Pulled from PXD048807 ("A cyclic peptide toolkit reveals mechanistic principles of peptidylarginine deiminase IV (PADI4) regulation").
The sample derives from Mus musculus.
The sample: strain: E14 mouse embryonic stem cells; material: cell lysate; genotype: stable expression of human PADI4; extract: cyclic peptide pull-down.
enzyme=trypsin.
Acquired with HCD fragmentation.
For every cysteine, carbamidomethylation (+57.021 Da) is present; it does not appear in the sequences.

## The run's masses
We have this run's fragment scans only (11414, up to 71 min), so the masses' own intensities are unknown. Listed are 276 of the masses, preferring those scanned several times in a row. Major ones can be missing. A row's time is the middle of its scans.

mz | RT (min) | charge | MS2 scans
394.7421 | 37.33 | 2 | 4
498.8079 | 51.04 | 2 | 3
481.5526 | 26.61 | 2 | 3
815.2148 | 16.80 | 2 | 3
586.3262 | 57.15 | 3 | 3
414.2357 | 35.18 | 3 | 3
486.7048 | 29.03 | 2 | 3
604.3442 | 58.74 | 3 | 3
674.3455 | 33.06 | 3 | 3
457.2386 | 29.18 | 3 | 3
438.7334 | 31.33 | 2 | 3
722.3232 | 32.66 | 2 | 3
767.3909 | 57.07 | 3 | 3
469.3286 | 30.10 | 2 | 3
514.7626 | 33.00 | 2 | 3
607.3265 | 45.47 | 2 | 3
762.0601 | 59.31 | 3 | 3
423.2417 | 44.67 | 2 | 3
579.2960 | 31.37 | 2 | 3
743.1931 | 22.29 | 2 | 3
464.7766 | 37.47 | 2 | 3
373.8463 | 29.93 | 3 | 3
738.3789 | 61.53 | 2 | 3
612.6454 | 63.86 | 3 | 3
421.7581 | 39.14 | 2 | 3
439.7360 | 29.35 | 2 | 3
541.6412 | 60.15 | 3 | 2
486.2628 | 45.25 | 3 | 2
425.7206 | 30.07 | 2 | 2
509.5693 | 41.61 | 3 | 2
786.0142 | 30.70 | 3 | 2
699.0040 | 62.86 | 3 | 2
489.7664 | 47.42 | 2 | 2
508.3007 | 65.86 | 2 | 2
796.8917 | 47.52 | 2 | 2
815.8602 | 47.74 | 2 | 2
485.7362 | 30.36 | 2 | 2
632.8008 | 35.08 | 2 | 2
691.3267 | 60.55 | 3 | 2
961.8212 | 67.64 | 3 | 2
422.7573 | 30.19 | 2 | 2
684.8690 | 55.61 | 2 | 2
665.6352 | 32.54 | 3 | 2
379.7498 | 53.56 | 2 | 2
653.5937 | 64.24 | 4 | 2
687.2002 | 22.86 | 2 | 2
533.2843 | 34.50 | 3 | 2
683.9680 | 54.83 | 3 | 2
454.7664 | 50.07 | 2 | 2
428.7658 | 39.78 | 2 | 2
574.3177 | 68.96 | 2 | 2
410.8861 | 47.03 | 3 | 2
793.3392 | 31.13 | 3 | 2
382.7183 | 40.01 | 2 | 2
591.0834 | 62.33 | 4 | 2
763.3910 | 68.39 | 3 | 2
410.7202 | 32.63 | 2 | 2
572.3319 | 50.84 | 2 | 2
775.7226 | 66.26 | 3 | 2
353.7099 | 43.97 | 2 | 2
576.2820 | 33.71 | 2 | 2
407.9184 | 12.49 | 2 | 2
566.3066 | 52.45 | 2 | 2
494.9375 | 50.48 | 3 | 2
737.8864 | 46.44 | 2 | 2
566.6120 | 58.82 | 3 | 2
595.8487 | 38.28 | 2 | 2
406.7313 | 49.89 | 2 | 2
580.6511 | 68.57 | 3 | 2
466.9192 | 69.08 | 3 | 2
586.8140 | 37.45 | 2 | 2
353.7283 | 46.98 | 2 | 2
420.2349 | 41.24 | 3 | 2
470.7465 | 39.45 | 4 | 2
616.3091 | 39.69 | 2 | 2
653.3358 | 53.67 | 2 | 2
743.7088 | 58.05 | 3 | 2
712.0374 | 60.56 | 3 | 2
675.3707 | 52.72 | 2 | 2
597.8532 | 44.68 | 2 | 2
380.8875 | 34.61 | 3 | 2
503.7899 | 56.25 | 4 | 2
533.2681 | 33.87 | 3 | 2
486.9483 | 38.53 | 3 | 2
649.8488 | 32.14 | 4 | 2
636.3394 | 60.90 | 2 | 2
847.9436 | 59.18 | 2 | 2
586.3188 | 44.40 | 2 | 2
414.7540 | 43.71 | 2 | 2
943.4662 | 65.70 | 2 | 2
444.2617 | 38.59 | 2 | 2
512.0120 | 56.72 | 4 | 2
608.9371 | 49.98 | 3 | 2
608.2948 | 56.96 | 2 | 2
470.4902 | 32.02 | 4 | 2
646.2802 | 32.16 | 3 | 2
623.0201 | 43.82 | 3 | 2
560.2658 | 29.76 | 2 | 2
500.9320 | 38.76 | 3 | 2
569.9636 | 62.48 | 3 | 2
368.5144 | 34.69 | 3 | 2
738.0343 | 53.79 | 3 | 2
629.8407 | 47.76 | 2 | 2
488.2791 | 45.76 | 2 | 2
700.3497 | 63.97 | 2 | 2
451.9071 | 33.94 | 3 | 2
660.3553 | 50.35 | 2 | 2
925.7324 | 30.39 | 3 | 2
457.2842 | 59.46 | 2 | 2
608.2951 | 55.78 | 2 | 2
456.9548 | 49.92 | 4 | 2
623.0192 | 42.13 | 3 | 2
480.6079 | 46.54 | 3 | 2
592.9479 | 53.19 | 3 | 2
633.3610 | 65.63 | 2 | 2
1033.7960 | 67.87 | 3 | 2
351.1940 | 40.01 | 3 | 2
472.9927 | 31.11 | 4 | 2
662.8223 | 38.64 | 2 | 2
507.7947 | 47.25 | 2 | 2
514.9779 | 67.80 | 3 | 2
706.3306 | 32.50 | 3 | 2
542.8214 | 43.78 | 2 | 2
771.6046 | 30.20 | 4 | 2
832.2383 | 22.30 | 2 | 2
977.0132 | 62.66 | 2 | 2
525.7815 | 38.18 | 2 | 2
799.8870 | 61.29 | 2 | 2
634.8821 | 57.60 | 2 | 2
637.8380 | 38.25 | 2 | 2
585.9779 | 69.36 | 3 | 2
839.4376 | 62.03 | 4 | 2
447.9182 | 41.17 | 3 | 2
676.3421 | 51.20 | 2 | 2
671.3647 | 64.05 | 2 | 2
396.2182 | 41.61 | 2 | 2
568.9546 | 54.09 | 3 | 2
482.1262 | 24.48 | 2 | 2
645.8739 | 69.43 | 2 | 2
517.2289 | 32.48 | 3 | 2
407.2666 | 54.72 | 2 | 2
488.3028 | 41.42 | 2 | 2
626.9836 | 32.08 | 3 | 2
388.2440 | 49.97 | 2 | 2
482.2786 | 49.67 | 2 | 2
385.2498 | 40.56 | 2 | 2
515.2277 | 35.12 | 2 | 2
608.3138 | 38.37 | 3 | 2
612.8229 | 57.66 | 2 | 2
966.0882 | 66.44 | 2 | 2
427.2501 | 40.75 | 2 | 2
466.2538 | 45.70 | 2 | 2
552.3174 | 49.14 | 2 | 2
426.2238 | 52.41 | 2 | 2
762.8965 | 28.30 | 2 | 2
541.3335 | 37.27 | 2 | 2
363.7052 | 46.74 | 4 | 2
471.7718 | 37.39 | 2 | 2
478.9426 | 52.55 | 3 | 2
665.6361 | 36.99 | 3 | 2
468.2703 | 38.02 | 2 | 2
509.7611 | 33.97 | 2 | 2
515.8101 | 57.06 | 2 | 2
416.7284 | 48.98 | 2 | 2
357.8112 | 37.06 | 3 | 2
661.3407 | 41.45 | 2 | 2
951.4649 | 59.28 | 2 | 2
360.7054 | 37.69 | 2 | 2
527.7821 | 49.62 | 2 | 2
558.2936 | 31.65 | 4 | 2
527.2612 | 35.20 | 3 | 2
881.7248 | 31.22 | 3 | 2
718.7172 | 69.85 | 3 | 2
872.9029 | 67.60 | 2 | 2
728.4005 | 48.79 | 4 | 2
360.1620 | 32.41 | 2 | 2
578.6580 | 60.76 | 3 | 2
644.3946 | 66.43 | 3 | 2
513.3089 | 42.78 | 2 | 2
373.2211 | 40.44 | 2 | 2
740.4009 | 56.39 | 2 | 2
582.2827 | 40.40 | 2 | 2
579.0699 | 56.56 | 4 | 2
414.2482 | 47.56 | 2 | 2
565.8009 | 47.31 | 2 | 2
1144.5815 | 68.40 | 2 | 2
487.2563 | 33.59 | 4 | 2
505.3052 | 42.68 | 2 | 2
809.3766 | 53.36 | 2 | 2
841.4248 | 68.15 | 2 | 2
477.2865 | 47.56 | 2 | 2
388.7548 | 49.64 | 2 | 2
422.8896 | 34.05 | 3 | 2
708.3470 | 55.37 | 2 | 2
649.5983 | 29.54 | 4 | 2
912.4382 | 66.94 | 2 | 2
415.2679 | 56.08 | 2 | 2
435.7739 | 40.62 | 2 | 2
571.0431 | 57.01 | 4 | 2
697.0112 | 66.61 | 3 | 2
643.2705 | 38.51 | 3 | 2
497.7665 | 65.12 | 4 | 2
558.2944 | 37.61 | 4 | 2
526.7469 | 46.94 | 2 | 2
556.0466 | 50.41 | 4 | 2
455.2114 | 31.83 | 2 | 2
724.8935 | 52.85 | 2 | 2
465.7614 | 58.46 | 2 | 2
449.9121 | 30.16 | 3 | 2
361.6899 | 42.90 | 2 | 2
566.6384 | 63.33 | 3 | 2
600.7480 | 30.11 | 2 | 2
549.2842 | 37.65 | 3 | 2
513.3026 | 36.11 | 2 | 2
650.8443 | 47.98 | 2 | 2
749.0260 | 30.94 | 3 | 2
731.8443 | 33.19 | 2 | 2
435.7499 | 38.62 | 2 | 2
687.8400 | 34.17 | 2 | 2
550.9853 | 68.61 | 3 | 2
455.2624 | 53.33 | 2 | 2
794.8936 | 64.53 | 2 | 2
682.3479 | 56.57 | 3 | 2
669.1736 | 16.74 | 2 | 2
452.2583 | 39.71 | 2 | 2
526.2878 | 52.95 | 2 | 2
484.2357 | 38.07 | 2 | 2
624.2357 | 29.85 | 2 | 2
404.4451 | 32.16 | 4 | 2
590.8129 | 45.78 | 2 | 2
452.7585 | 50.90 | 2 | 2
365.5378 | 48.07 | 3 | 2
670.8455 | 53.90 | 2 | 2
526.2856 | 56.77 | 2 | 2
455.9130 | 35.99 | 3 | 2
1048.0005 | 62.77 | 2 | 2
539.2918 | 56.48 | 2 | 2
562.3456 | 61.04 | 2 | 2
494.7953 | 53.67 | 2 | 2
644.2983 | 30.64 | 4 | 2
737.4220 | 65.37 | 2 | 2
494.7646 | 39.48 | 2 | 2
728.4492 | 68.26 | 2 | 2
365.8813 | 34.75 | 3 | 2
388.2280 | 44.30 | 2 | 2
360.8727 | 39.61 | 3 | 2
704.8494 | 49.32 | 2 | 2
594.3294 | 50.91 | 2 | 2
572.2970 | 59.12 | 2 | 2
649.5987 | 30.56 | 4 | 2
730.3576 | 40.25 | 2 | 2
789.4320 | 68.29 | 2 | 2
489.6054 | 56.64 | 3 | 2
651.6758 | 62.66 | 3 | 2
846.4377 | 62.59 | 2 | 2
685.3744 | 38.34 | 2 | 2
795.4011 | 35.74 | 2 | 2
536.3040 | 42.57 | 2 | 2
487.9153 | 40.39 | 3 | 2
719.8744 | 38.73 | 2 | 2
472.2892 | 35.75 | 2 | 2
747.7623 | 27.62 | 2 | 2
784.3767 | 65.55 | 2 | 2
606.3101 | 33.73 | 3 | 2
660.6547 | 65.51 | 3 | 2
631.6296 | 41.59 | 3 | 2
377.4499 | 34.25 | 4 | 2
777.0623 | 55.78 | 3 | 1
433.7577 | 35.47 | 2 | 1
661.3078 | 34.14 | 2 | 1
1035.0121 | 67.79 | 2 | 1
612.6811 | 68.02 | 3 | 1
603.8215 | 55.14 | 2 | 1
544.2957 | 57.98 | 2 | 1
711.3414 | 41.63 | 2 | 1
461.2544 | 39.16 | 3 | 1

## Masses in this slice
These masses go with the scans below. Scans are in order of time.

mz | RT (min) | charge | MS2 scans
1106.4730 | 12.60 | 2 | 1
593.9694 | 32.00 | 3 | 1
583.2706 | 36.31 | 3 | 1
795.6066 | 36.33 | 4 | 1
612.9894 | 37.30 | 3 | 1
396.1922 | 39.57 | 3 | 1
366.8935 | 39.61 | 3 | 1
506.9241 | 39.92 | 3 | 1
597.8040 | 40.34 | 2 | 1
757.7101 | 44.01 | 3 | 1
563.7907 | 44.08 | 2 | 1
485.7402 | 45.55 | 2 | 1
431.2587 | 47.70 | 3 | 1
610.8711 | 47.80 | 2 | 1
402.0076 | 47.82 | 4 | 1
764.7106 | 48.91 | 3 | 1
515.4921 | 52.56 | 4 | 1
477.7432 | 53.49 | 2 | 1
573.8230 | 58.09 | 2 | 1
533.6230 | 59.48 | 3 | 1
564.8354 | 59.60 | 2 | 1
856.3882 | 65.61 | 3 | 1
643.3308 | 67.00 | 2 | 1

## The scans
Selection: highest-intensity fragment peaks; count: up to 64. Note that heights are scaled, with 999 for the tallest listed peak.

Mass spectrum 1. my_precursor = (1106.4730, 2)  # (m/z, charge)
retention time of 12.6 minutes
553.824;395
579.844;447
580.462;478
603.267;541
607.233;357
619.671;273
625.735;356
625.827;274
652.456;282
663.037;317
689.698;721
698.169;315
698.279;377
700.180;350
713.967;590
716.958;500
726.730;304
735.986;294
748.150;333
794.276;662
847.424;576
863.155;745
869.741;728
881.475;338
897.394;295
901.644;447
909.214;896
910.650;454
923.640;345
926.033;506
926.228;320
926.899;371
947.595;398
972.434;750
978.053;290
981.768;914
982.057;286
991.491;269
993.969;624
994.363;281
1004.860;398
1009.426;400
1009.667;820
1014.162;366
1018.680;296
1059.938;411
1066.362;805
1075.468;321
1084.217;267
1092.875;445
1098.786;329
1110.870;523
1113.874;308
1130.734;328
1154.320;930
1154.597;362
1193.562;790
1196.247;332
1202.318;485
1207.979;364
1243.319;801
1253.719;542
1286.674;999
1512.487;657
Peak identities: none made
Leading candidate: no confident match

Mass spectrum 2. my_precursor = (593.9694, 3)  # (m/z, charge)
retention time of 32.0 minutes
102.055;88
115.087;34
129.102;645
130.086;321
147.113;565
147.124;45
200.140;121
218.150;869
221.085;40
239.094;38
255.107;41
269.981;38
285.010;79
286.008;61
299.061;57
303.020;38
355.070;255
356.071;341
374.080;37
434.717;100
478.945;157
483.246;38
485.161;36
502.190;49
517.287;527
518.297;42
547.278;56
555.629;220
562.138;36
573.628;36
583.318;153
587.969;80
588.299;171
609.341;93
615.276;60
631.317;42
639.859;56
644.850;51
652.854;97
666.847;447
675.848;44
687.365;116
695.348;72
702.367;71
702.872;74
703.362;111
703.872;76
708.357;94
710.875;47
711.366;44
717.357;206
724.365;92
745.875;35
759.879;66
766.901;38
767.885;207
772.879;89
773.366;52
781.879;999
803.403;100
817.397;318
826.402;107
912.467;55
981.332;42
Peak identities: imm(E) = 102.055, y1-18 = 129.102, y1-17 = 130.086, y1 = 147.113, y2-18 = 200.140, y2 = 218.150, b7^2+ = 434.717, y13^3+ = 478.945, b8^2+ = 483.246, b4-17 = 485.161, b4 = 502.190, y14^3+ = 517.287, b9^2+ = 547.278, y15^3+ = 555.629, y11^2+ = 583.318, precursor-18^3+ = 587.969, precursor-17^3+ = 588.299, b5 = 615.276, b11^2+ = 631.317, y12^2+ = 639.859, y7 = 687.365, b13-18^2+ = 708.357, b13^2+ = 717.357, y14-17^2+ = 766.901, b14-18^2+ = 772.879, b14-17^2+ = 773.366, b14^2+ = 781.879, b15^2+ = 817.397, y9 = 912.467
Leading candidate: DDDRIPRPQPAATEAK (prob. 0.99)

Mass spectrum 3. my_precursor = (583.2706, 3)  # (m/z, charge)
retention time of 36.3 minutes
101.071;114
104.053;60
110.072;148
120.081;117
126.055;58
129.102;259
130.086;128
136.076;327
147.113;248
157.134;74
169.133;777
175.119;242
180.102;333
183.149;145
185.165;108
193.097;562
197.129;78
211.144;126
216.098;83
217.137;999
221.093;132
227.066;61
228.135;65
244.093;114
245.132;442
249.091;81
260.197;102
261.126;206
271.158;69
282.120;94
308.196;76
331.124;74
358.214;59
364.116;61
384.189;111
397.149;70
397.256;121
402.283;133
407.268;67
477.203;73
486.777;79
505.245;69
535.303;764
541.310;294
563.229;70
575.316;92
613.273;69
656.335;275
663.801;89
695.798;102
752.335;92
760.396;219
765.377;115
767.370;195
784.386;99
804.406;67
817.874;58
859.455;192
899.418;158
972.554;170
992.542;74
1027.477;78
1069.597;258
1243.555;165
Peak identities: imm(Q) = 101.071, imm(M) = 104.053, imm(H) = 110.072, y1-18 = 129.102, y1-17 = 130.086, y1 = 147.113, a2 = 217.137, b2 = 245.132, y2 = 260.197, y5^2+ = 271.158, internal GSH = 282.120, b3 = 358.214, internal M[+15.9949]TD = 364.116, y7-17^2+ = 384.189, internal DGSH = 397.149, y3 = 397.256, internal IM[+15.9949]TD = 477.203, b4 = 505.245, y5 = 541.310, y11-18^2+ = 613.273, y6 = 656.335, y12-64^2+ = 663.801, y12^2+ = 695.798, y13^2+ = 752.335, y7-17 = 767.370, y7 = 784.386, y8 = 899.418, y9 = 1027.477, y11 = 1243.555
Leading candidate: IMIM[+15.9949]TDQDQDGSHIK (prob. 0.99)

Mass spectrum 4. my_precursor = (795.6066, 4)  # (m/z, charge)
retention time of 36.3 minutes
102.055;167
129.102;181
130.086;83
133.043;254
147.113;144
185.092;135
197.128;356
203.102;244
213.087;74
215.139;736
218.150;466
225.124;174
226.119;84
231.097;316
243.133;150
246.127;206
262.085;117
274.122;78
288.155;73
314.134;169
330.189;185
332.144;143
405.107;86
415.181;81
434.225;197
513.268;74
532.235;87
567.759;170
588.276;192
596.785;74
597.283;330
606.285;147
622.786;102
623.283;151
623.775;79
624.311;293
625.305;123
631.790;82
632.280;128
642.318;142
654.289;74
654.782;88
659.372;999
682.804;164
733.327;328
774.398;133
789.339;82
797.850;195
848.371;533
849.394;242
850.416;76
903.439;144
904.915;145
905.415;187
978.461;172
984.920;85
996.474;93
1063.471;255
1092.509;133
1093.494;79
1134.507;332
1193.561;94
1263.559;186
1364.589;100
Peak identities: a1 = 102.055, y1-18 = 129.102, y1-17 = 130.086, imm(C(cam)) = 133.043, y1 = 147.113, internal DP-28 = 185.092, internal TT = 203.102, internal DP = 213.087, a2 = 215.139, y2 = 218.150, b2-18 = 225.124, internal PQ = 226.119, internal TE = 231.097, b2 = 243.133, internal CI-28 = 246.127, internal TC = 262.085, internal CI = 274.122, internal TET-18 = 314.134, y6^2+ = 330.189, internal TET = 332.144, internal CED = 405.107, y4 = 434.225, internal PKSEA = 513.268, y9^2+ = 532.235, y10^2+ = 567.759, b10-18^2+ = 597.283, b10^2+ = 606.285, b5-18 = 624.311, y11^2+ = 632.280, b5 = 642.318, y6 = 659.372, y12^2+ = 682.804, y13^2+ = 733.327, y7 = 774.398, y14-17^2+ = 789.339, y14^2+ = 797.850, y15^2+ = 848.371, y8 = 903.439, y16^2+ = 904.915, y16^2+ M+1 = 905.415, b8-18 = 978.461, y17^2+ = 984.920, b8 = 996.474, y9 = 1063.471, b9-18 = 1092.509, b9-17 = 1093.494, y10 = 1134.507, b10-18 = 1193.561, y11 = 1263.559, y12 = 1364.589
Leading candidate: ELENRPQENTCITETTEACEDPKSEAK (prob. 0.99)

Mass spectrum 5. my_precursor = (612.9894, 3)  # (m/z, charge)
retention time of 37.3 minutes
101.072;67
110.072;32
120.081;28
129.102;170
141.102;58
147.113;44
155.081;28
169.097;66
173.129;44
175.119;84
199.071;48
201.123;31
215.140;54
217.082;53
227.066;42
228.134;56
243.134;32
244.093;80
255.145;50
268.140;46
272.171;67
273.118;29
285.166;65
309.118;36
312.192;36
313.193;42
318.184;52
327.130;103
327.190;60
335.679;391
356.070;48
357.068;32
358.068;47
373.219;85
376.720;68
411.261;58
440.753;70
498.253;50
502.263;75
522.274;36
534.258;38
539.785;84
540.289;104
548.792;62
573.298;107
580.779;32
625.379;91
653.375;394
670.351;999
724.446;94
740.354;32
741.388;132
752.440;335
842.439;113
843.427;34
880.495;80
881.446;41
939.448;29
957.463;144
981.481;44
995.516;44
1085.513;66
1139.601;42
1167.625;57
Peak identities: a1 = 101.072, internal PA-28 = 141.102, internal PA = 169.097, internal SL-28 = 173.129, y1 = 175.119, internal DT-18 = 199.071, internal SL = 201.123, internal DT = 217.082, internal VQ = 228.134, internal QD = 244.093, y2-17 = 255.145, b2-17 = 268.140, y2 = 272.171, b2 = 285.166, b6-18^2+ = 318.184, b6^2+ = 327.190, y6^2+ = 335.679, y3 = 373.219, b7^2+ = 376.720, b8^2+ = 440.753, y4 = 502.263, b5-18 = 522.274, y10-18^2+ = 534.258, b10-18^2+ = 539.785, b5 = 540.289, b10^2+ = 548.792, y5 = 573.298, a6 = 625.379, b6 = 653.375, y6 = 670.351, a7 = 724.446, y7 = 741.388, b7 = 752.440, y8 = 842.439, b8 = 880.495, y9-18 = 939.448, y9 = 957.463, b9 = 995.516, y10 = 1085.513
Leading candidate: QRPASLVQDTAPAETPR (prob. 0.98)

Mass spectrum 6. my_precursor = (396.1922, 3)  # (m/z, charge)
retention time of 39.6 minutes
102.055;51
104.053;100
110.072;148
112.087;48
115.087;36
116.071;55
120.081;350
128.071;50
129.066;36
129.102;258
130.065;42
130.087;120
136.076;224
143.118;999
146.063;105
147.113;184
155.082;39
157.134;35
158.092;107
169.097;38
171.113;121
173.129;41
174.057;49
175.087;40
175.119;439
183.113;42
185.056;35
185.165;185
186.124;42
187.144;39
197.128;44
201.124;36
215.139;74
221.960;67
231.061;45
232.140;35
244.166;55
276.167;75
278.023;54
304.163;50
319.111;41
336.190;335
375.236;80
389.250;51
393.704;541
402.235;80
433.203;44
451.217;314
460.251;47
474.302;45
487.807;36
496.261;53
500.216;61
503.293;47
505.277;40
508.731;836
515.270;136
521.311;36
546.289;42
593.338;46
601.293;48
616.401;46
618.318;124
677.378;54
Peak identities: imm(R-17) = 112.087, a2 = 143.118, internal GP = 155.082, y1-17 = 158.092, b2 = 171.113, y1 = 175.119, internal DD = 231.061, y5^2+ = 336.190, y6^2+ = 393.704, y7^2+ = 451.217, y8-17^2+ = 500.216, y8^2+ = 508.731, y4 = 515.270
Leading candidate: GLDDDRGPWR (prob. 0.95)

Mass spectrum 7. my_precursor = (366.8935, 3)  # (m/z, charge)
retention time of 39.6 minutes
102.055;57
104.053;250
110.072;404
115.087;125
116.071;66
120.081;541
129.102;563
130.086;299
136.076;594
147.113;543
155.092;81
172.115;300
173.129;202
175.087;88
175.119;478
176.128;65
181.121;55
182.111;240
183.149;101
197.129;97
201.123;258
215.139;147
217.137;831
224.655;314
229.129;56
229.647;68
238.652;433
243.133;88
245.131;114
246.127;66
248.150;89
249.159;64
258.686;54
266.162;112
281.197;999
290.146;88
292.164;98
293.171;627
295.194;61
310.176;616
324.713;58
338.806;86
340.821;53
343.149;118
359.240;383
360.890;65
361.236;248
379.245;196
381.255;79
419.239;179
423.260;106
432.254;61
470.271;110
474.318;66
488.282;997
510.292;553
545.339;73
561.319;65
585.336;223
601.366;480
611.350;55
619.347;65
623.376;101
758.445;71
Peak identities: imm(H) = 110.072, y1-18 = 129.102, y1-17 = 130.086, imm(Y) = 136.076, y1 = 147.113, b3-18^2+ = 181.121, b4-18^2+ = 229.647, b4^2+ = 238.652, b2-18 = 248.150, b2 = 266.162, y2-18 = 292.164, b5^2+ = 295.194, y2 = 310.176, precursor-18^3+ = 360.890, b3-18 = 361.236, b3 = 379.245, y3 = 423.260, y4 = 510.292, y5 = 623.376
Leading candidate: HKLPLSLYK (prob. 0.99)

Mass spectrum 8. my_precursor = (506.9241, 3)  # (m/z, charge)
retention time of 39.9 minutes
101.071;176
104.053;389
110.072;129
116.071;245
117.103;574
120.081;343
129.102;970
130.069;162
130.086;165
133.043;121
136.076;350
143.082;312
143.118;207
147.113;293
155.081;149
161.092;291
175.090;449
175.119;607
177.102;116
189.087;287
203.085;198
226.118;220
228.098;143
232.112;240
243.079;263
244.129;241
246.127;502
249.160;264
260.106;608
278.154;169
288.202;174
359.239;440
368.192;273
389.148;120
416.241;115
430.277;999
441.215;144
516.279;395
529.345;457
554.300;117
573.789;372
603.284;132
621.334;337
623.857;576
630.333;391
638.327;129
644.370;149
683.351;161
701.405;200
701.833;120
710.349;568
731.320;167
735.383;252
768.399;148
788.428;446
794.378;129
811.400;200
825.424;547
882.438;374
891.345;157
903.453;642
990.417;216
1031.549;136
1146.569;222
Peak identities: imm(C(cam)) = 133.043, internal AA = 143.082, y1 = 175.119, a2 = 232.112, internal DK = 244.129, b2 = 260.106, y2 = 288.202, y3 = 359.239, internal CID = 389.148, y4 = 430.277, y10^2+ = 516.279, y5 = 529.345, y11^2+ = 573.789, y12-18^2+ = 621.334, y12^2+ = 630.333, y6 = 644.370, y7 = 701.405, y13-17^2+ = 701.833, y13^2+ = 710.349, y8 = 788.428, y9 = 903.453, b9 = 990.417, y10 = 1031.549, y11 = 1146.569
Leading candidate: VCIDKDSGDVAALR (prob. 0.99)

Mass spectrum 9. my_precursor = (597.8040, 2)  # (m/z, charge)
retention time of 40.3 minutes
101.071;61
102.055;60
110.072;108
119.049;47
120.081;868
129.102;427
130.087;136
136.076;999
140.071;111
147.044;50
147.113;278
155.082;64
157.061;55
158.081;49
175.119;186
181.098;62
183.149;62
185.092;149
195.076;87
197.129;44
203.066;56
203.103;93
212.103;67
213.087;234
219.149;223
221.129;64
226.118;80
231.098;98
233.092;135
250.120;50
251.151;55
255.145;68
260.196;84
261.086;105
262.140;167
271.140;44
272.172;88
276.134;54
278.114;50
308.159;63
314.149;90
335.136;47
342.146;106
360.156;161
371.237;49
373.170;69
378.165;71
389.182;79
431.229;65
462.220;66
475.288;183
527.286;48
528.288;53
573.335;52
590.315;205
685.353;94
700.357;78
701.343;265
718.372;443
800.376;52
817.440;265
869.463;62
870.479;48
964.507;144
Peak identities: imm(Q) = 101.071, a1 = 102.055, imm(F) = 120.081, y1-18 = 129.102, y1-17 = 130.087, y1 = 147.113, internal DS = 203.066, a2 = 203.103, b2-18 = 213.087, b2 = 231.098, y2 = 260.196, b3-18 = 360.156, b3 = 378.165, y4 = 475.288, y5 = 590.315, y6-18 = 700.357, y6-17 = 701.343, y6 = 718.372, y7 = 817.440, y8 = 964.507
Leading candidate: ETFVQDSQLK (prob. 0.99)

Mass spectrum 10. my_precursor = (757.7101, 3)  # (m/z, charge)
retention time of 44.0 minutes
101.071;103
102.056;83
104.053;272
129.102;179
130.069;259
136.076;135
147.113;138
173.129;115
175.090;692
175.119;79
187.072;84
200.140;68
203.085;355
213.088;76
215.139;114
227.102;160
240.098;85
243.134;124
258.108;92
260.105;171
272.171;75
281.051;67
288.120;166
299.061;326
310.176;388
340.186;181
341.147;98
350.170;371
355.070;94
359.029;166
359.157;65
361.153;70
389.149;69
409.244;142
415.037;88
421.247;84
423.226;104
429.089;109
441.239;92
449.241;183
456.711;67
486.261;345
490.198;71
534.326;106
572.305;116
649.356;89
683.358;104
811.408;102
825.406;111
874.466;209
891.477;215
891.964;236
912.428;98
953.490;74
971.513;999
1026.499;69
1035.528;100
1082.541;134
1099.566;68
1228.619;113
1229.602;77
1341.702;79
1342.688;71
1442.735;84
Peak identities: imm(Q) = 101.071, imm(E) = 102.056, imm(M) = 104.053, y1-18 = 129.102, y1 = 147.113, a2 = 175.090, internal GE = 187.072, b2 = 203.085, internal LT = 215.139, internal PE = 227.102, internal EQ-18 = 240.098, internal EL = 243.134, internal EQ = 258.108, b3 = 260.105, internal GET = 288.120, internal PEL = 340.186, internal PQD = 341.147, internal AGET = 359.157, a4 = 361.153, b4 = 389.149, y9^2+ = 486.261, b5 = 490.198, y5 = 534.326, y6 = 649.356, internal PELTLE = 683.358, y8 = 874.466, y16^2+ = 891.477, y9 = 971.513, y19-17^2+ = 1026.499, y10-17 = 1082.541, y10 = 1099.566, y11 = 1228.619, y12 = 1341.702, y13 = 1442.735
Leading candidate: MAGETPELTLEQPPQDASTKK (prob. 0.99)

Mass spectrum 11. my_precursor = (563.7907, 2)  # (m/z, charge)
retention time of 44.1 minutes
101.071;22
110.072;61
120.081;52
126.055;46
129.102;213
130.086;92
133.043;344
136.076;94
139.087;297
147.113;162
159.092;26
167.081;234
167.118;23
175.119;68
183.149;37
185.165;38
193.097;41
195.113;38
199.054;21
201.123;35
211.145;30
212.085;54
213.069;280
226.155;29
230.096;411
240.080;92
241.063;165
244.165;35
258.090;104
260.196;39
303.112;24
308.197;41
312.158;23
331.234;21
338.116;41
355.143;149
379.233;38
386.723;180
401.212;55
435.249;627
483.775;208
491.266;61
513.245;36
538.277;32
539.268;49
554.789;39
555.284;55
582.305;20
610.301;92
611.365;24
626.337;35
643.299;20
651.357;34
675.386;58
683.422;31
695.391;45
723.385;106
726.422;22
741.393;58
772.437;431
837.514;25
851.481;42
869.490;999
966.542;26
Peak identities: y1-18 = 129.102, y1-17 = 130.086, a1 = 133.043, y1 = 147.113, internal PP-28 = 167.118, internal PL-28 = 183.149, internal PP = 195.113, internal PL = 211.145, a2 = 230.096, b2-18 = 240.080, b2 = 258.090, y2 = 260.196, internal ACA = 303.112, internal PPL = 308.197, y3 = 331.234, b3 = 355.143, internal PPLA = 379.233, y7^2+ = 386.723, y8^2+ = 435.249, y9^2+ = 483.775, y4 = 491.266, internal PLACA = 513.245, internal PPLAC = 539.268, precursor-18^2+ = 554.789, internal PPLACA = 610.301, internal PLACAL = 626.337, y6 = 675.386, y7 = 772.437, y8 = 869.490, y9 = 966.542
Leading candidate: CPPPLACALK (prob. 0.99)

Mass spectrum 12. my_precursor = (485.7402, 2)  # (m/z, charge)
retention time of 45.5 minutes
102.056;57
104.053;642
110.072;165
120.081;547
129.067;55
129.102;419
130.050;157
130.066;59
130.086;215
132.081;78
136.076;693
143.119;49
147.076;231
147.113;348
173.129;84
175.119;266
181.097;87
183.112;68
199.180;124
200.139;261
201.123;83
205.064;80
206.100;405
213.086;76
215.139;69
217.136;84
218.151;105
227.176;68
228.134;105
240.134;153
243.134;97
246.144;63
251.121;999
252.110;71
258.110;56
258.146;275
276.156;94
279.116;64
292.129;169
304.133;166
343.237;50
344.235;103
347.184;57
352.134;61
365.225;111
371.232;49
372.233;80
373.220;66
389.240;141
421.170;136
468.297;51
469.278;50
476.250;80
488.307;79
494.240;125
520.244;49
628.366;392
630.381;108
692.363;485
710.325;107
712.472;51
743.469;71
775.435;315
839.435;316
Peak identities: imm(E) = 102.056, imm(M) = 104.053, imm(F) = 120.081, y1-18 = 129.102, y1-17 = 130.086, y1 = 147.113, a2 = 251.121, y2-18 = 258.146, y2 = 276.156, b2 = 279.116, internal GM[+15.9949]V = 304.133, internal FGM[+15.9949] = 352.134, y3-18 = 371.232, y3 = 389.240, y4 = 488.307, y6-64 = 628.366, y6 = 692.363, y7-64 = 775.435, y7 = 839.435
Leading candidate: MFGM[+15.9949]VLEK (prob. 0.99)

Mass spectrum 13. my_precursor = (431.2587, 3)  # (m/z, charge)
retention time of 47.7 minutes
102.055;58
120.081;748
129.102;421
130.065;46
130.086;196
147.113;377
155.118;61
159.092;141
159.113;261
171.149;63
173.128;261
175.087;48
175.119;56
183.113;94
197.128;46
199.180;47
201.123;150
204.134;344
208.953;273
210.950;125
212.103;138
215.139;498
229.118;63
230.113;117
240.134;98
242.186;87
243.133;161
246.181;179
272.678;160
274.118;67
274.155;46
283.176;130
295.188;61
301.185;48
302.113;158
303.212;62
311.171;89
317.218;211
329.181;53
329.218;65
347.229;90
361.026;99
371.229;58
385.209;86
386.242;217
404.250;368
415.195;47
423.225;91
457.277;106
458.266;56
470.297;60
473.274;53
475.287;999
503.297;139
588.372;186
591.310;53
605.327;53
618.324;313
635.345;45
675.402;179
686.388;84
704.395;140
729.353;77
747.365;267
Peak identities: imm(E) = 102.055, imm(F) = 120.081, y1-18 = 129.102, y1-17 = 130.086, y1 = 147.113, internal SI-28 = 173.128, internal SI-18 = 183.113, internal SI = 201.123, internal AGT-18 = 212.103, internal EV = 229.118, internal AGT = 230.113, b2 = 242.186, y2 = 246.181, internal SIAG = 329.181, y3-18 = 329.218, y3 = 347.229, b3 = 371.229, y4-18 = 386.242, y4 = 404.250, y5-18 = 457.277, y5-17 = 458.266, b4 = 470.297, b9^2+ = 473.274, y5 = 475.287, y6 = 588.372, y7 = 675.402, b6-18 = 686.388, b6 = 704.395
Leading candidate: LKEVFSIAGTVK (prob. 0.99)

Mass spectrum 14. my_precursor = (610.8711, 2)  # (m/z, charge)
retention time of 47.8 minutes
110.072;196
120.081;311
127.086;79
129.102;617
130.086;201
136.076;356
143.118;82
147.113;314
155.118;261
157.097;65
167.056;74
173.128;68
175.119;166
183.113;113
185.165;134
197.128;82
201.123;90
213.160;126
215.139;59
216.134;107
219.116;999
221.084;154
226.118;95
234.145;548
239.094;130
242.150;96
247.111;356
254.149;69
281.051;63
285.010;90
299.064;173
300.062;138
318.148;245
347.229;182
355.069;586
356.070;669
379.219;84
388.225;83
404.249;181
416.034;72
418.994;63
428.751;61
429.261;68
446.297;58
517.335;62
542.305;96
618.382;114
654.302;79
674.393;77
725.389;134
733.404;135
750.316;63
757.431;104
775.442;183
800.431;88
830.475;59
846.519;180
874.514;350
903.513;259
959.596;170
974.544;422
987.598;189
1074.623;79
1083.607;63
Peak identities: y1-18 = 129.102, y1-17 = 130.086, imm(Y) = 136.076, y1 = 147.113, y2-18 = 216.134, y2 = 234.145, y3 = 347.229, b6-18^2+ = 379.219, b6^2+ = 388.225, b7-18^2+ = 428.751, y4 = 446.297, b5 = 674.393, b6-18 = 757.431, b6 = 775.442, a7 = 846.519, b7 = 874.514, b8 = 987.598, b9 = 1074.623
Leading candidate: RQLYLTVLSK (prob. 0.99)

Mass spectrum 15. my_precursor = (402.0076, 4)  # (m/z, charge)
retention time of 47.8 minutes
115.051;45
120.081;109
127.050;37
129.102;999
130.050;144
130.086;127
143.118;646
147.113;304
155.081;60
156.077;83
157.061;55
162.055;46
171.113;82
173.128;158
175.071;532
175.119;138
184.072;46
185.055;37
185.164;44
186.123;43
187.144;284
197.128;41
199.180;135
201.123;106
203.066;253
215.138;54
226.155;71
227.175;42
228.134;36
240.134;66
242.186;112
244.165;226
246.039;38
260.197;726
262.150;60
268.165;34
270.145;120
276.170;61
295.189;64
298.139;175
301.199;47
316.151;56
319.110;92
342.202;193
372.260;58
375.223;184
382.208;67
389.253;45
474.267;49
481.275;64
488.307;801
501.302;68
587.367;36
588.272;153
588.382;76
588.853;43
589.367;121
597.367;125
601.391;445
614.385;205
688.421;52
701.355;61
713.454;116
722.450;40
Peak identities: y1-18 = 129.102, y1-17 = 130.086, a2 = 143.118, y1 = 147.113, b2 = 171.113, y2-18 = 226.155, y2 = 244.165, internal PGL = 268.165, internal VLE = 342.202, y3 = 372.260, internal PGLN = 382.208, internal PGLNV = 481.275, y4 = 501.302, y11-17^2+ = 588.853, y11^2+ = 597.367, y5 = 614.385, y6 = 713.454
Leading candidate: GLLKPGLNVVLEKPK (prob. 0.99)

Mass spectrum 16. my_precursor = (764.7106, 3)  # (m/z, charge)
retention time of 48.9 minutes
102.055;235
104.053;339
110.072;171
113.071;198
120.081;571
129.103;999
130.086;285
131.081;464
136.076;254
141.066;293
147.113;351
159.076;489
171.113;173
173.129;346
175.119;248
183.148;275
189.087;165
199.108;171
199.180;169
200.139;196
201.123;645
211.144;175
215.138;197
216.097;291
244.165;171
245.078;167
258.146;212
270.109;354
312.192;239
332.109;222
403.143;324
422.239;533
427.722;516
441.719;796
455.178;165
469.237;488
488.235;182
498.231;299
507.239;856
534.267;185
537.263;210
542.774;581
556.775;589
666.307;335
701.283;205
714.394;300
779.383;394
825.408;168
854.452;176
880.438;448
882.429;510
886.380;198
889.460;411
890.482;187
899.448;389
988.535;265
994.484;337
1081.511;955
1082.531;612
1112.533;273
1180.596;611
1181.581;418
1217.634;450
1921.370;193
Peak identities: imm(E) = 102.055, imm(M) = 104.053, imm(H) = 110.072, imm(F) = 120.081, y1-18 = 129.103, y1-17 = 130.086, a2 = 131.081, b2-18 = 141.066, y1 = 147.113, b2 = 159.076, internal TL = 215.138, internal NT = 216.097, internal ED = 245.078, y2-17 = 258.146, b3-18 = 270.109, internal SED = 332.109, b4 = 403.143, y3 = 422.239, b8^2+ = 441.719, b9-18^2+ = 498.231, b9^2+ = 507.239, y4 = 537.263, b10^2+ = 556.775, y5 = 666.307, y6 = 779.383, y7 = 880.438, b8 = 882.429, y8 = 994.484, y9 = 1081.511, b10 = 1112.533, y10 = 1180.596
Leading candidate: ASEDLKTHMVVSNTLEDFQK (prob. 0.99)

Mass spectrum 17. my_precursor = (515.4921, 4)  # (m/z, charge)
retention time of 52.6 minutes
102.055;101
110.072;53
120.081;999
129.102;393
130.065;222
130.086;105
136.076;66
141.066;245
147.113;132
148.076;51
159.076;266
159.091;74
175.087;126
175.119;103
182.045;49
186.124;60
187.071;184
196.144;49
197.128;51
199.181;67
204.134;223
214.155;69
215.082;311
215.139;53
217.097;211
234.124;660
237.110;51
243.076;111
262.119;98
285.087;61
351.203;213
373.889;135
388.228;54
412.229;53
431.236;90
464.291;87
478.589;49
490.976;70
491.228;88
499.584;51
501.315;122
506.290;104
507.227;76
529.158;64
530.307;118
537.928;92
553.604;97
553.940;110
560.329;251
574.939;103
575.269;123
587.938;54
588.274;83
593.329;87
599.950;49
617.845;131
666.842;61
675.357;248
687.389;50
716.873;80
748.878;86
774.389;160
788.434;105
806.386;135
Peak identities: imm(E) = 102.055, imm(F) = 120.081, y1-18 = 129.102, y1-17 = 130.086, y1 = 147.113, internal GE-28 = 159.076, y2-18 = 186.124, internal GE = 187.071, y2 = 204.134, a2 = 234.124, b2 = 262.119, y3 = 351.203, y9^3+ = 373.889, y10^3+ = 412.229, y4 = 464.291, y12^3+ = 499.584, y13^3+ = 537.928, y9^2+ = 560.329, y5 = 593.329, y15^3+ = 599.950, y10^2+ = 617.845, y11-17^2+ = 666.842, y11^2+ = 675.357, y12-64^2+ = 716.873, y12^2+ = 748.878, y13-64^2+ = 774.389, y13^2+ = 806.386
Leading candidate: NFGEDM[+15.9949]DDERLKELFGK (prob. 0.99)

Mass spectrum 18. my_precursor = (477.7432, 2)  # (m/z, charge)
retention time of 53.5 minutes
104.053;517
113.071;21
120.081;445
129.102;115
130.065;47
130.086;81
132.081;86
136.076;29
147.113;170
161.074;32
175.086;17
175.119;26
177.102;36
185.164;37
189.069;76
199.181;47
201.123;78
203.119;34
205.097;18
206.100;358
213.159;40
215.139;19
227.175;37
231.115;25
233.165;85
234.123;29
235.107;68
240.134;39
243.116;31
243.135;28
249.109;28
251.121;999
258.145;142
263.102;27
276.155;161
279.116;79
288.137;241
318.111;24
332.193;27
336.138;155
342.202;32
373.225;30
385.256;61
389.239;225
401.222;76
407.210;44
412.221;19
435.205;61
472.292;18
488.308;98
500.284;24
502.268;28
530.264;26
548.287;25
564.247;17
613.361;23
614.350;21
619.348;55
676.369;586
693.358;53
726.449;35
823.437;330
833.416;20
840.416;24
Compared with scan 12, this peptide measures about 15.99 Da lighter. The peaks in common include that scan's b2, y1, y2, y3 and y4. Moved by the same mass: that scan's y6 to 676.369, y7 to 823.437.
Peak identities: imm(M) = 104.053, imm(F) = 120.081, y1-18 = 129.102, y1-17 = 130.086, y1 = 147.113, internal GM-28 = 161.074, internal FG-28 = 177.102, internal VL-28 = 185.164, internal GM = 189.069, internal MV-28 = 203.119, internal FG = 205.097, internal VL = 213.159, internal LE-28 = 215.139, internal MV = 231.115, internal LE = 243.135, a2 = 251.121, y2-18 = 258.145, y2 = 276.155, b2 = 279.116, internal GMV = 288.137, b3 = 336.138, internal VLE = 342.202, y3 = 389.239, internal GMVL = 401.222, y7^2+ = 412.221, internal FGMV = 435.205, y4 = 488.308, y5 = 619.348, y6 = 676.369, y7 = 823.437
Leading candidate: MFGMVLEK (prob. 0.99)

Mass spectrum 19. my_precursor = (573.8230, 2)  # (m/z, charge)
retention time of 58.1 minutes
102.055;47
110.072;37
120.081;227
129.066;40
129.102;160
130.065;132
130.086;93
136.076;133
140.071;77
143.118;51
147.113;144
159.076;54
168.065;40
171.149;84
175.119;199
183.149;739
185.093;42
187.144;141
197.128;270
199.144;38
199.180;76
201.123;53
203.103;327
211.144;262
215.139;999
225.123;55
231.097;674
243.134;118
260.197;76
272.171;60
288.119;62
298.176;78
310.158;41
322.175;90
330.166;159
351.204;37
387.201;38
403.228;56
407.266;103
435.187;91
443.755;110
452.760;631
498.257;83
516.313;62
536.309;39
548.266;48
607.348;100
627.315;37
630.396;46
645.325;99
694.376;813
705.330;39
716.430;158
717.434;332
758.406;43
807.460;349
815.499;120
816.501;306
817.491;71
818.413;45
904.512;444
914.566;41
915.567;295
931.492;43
Peak identities: a1 = 102.055, imm(F) = 120.081, y1-18 = 129.102, y1-17 = 130.086, y1 = 147.113, internal SA = 159.076, internal LP-28 = 183.149, internal LS = 201.123, internal LP = 211.144, a2 = 215.139, b2-18 = 225.123, b2 = 243.134, y2 = 260.197, internal SAE = 288.119, internal PLS = 298.176, b3-18 = 322.175, y3 = 407.266, internal SAEF = 435.187, y8-18^2+ = 443.755, y8^2+ = 452.760, internal PLSAE = 498.257, y4 = 536.309, y5 = 607.348, internal PLSAEF = 645.325, y6 = 694.376, y7 = 807.460, y8 = 904.512
Leading candidate: ELPLSAEFLK (prob. 0.99)
Probable co-eluting peptide: TEVVSLLLDR/2 at m/z 572.83, with y1 = 175.119, b2 = 231.097, b3 = 330.166, y3 = 403.228, y4 = 516.313, y6 = 716.430, y7 = 815.499, y8 = 914.566

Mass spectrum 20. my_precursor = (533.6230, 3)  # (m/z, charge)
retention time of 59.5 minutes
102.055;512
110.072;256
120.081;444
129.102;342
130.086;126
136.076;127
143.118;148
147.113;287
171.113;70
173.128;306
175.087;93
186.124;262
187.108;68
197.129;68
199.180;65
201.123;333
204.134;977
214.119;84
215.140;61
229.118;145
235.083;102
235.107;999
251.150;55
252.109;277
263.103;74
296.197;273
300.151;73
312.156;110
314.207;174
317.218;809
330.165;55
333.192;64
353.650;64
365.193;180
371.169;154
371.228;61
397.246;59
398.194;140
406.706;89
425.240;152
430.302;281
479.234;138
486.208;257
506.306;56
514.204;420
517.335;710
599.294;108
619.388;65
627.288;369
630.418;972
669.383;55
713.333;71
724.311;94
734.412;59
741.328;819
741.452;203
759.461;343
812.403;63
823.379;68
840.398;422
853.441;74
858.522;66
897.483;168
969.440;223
Peak identities: imm(E) = 102.055, imm(H) = 110.072, imm(F) = 120.081, y1-18 = 129.102, y1-17 = 130.086, internal LG-28 = 143.118, y1 = 147.113, internal LG = 171.113, internal LS-28 = 173.128, y2-18 = 186.124, y2-17 = 187.108, internal LS = 201.123, y2 = 204.134, internal NV = 214.119, internal VE = 229.118, a2 = 235.107, internal HI = 251.150, internal NH = 252.109, b2 = 263.103, internal LSL-18 = 296.197, internal ELS-18 = 312.156, internal LSL = 314.207, y3 = 317.218, internal ELS = 330.165, internal NHI = 365.193, b6^2+ = 371.169, y7-18^2+ = 371.228, y4 = 430.302, internal NHIN = 479.234, a4 = 486.208, b4 = 514.204, y5 = 517.335, a5 = 599.294, b5 = 627.288, y6 = 630.418, a6 = 713.333, b6-17 = 724.311, b6 = 741.328, y7-18 = 741.452, y7 = 759.461, a7 = 812.403, b7-17 = 823.379, b7 = 840.398, y8 = 858.522, b8 = 969.440
Leading candidate: DFNHINVELSLLGK (prob. 0.99)

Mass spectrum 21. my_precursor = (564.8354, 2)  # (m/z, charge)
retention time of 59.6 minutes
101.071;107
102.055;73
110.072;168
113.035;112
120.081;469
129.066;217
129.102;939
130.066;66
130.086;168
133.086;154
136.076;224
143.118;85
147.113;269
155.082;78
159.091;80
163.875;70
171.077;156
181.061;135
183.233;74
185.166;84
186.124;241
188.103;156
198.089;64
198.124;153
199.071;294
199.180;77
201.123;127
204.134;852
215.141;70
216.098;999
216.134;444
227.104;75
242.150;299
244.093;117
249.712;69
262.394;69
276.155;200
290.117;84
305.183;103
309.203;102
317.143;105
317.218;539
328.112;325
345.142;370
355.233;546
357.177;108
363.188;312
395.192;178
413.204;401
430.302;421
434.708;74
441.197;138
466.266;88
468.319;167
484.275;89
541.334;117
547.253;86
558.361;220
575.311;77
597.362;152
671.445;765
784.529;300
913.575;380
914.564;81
Peak identities: imm(Q) = 101.071, imm(E) = 102.055, y1-18 = 129.102, y1-17 = 130.086, y1 = 147.113, y2-18 = 186.124, a2 = 188.103, b2-18 = 198.089, b2-17 = 199.071, y2 = 204.134, b2 = 216.098, internal LQ = 242.150, internal NE = 244.093, a3 = 317.143, y3 = 317.218, b3-17 = 328.112, b3 = 345.142, internal LLQ = 355.233, internal NEL = 357.177, y4 = 430.302, b4-17 = 441.197, internal LLQL = 468.319, internal ELLQ = 484.275, y5-17 = 541.334, y5 = 558.361, y6 = 671.445, y7 = 784.529, y8 = 913.575
Leading candidate: TNELLQLIGK (prob. 0.99)

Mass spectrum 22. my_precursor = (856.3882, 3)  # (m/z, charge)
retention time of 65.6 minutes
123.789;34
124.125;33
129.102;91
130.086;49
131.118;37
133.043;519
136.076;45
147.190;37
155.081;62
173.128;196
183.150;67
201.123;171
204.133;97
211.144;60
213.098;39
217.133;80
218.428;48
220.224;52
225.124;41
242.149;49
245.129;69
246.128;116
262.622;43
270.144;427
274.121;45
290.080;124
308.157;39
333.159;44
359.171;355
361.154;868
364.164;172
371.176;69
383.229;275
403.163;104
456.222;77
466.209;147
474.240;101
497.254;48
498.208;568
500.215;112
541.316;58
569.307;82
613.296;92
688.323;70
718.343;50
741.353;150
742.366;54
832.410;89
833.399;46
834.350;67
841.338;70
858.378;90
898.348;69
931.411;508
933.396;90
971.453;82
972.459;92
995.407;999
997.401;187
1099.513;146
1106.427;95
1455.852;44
Peak identities: y1-18 = 129.102, y1-17 = 130.086, imm(C(cam)) = 133.043, internal PG = 155.081, a2 = 173.128, internal IP-28 = 183.150, b2 = 201.123, y2 = 204.133, internal IP = 211.144, internal PF-28 = 217.133, internal LQ = 242.149, internal PF = 245.129, internal LC-28 = 246.128, internal LC = 274.121, internal CE = 290.080, a3 = 333.159, internal PFN = 359.171, b3 = 361.154, y3 = 364.164, internal CIP = 371.176, internal LCE = 403.163, b4-18 = 456.222, y9-64^2+ = 466.209, b4 = 474.240, y9^2+ = 498.208, internal PLCE = 500.215, internal PFNPL = 569.307, internal PLCEL = 613.296, b7 = 832.410, y7 = 841.338, y8 = 898.348, y9-64 = 931.411, y9 = 995.407, y10-17 = 1106.427
Leading candidate: SLCIPFNPLCELQPGAM[+15.9949]CVCGK (prob. 0.90)

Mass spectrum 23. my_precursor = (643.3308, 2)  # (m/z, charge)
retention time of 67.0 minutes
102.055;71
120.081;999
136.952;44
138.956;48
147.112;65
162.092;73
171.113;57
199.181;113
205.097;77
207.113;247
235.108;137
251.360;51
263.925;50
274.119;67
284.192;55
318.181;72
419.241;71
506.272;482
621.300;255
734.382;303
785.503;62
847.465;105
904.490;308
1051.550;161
Peak identities: imm(F) = 120.081, internal GL = 171.113, internal FG = 205.097, a2 = 207.113, b2 = 235.108, internal FGL = 318.181, y3 = 419.241, y4 = 506.272, y5 = 621.300, y6 = 734.382, y7 = 847.465, y8 = 904.490, y9 = 1051.550
Leading candidate: FSFGLLDSPFR (prob. 0.99)

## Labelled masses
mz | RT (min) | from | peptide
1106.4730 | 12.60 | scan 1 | no label
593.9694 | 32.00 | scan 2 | DDDRIPRPQPAATEAK
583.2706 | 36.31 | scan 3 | IMIM[+15.9949]TDQDQDGSHIK
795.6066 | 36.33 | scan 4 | ELENRPQENTCITETTEACEDPKSEAK
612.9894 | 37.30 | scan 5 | QRPASLVQDTAPAETPR
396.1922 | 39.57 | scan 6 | GLDDDRGPWR
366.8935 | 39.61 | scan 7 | HKLPLSLYK
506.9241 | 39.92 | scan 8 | VCIDKDSGDVAALR
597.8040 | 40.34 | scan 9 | ETFVQDSQLK
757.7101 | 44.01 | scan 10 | MAGETPELTLEQPPQDASTKK
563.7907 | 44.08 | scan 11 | CPPPLACALK
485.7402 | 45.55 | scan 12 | MFGM[+15.9949]VLEK
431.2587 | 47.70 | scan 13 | LKEVFSIAGTVK
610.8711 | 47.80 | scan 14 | RQLYLTVLSK
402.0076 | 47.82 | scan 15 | GLLKPGLNVVLEKPK
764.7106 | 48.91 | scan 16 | ASEDLKTHMVVSNTLEDFQK
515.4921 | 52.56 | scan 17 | NFGEDM[+15.9949]DDERLKELFGK
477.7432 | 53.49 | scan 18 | MFGMVLEK
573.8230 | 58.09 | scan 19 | ELPLSAEFLK
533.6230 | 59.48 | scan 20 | DFNHINVELSLLGK
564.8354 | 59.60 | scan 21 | TNELLQLIGK
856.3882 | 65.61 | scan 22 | SLCIPFNPLCELQPGAM[+15.9949]CVCGK
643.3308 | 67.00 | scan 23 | FSFGLLDSPFR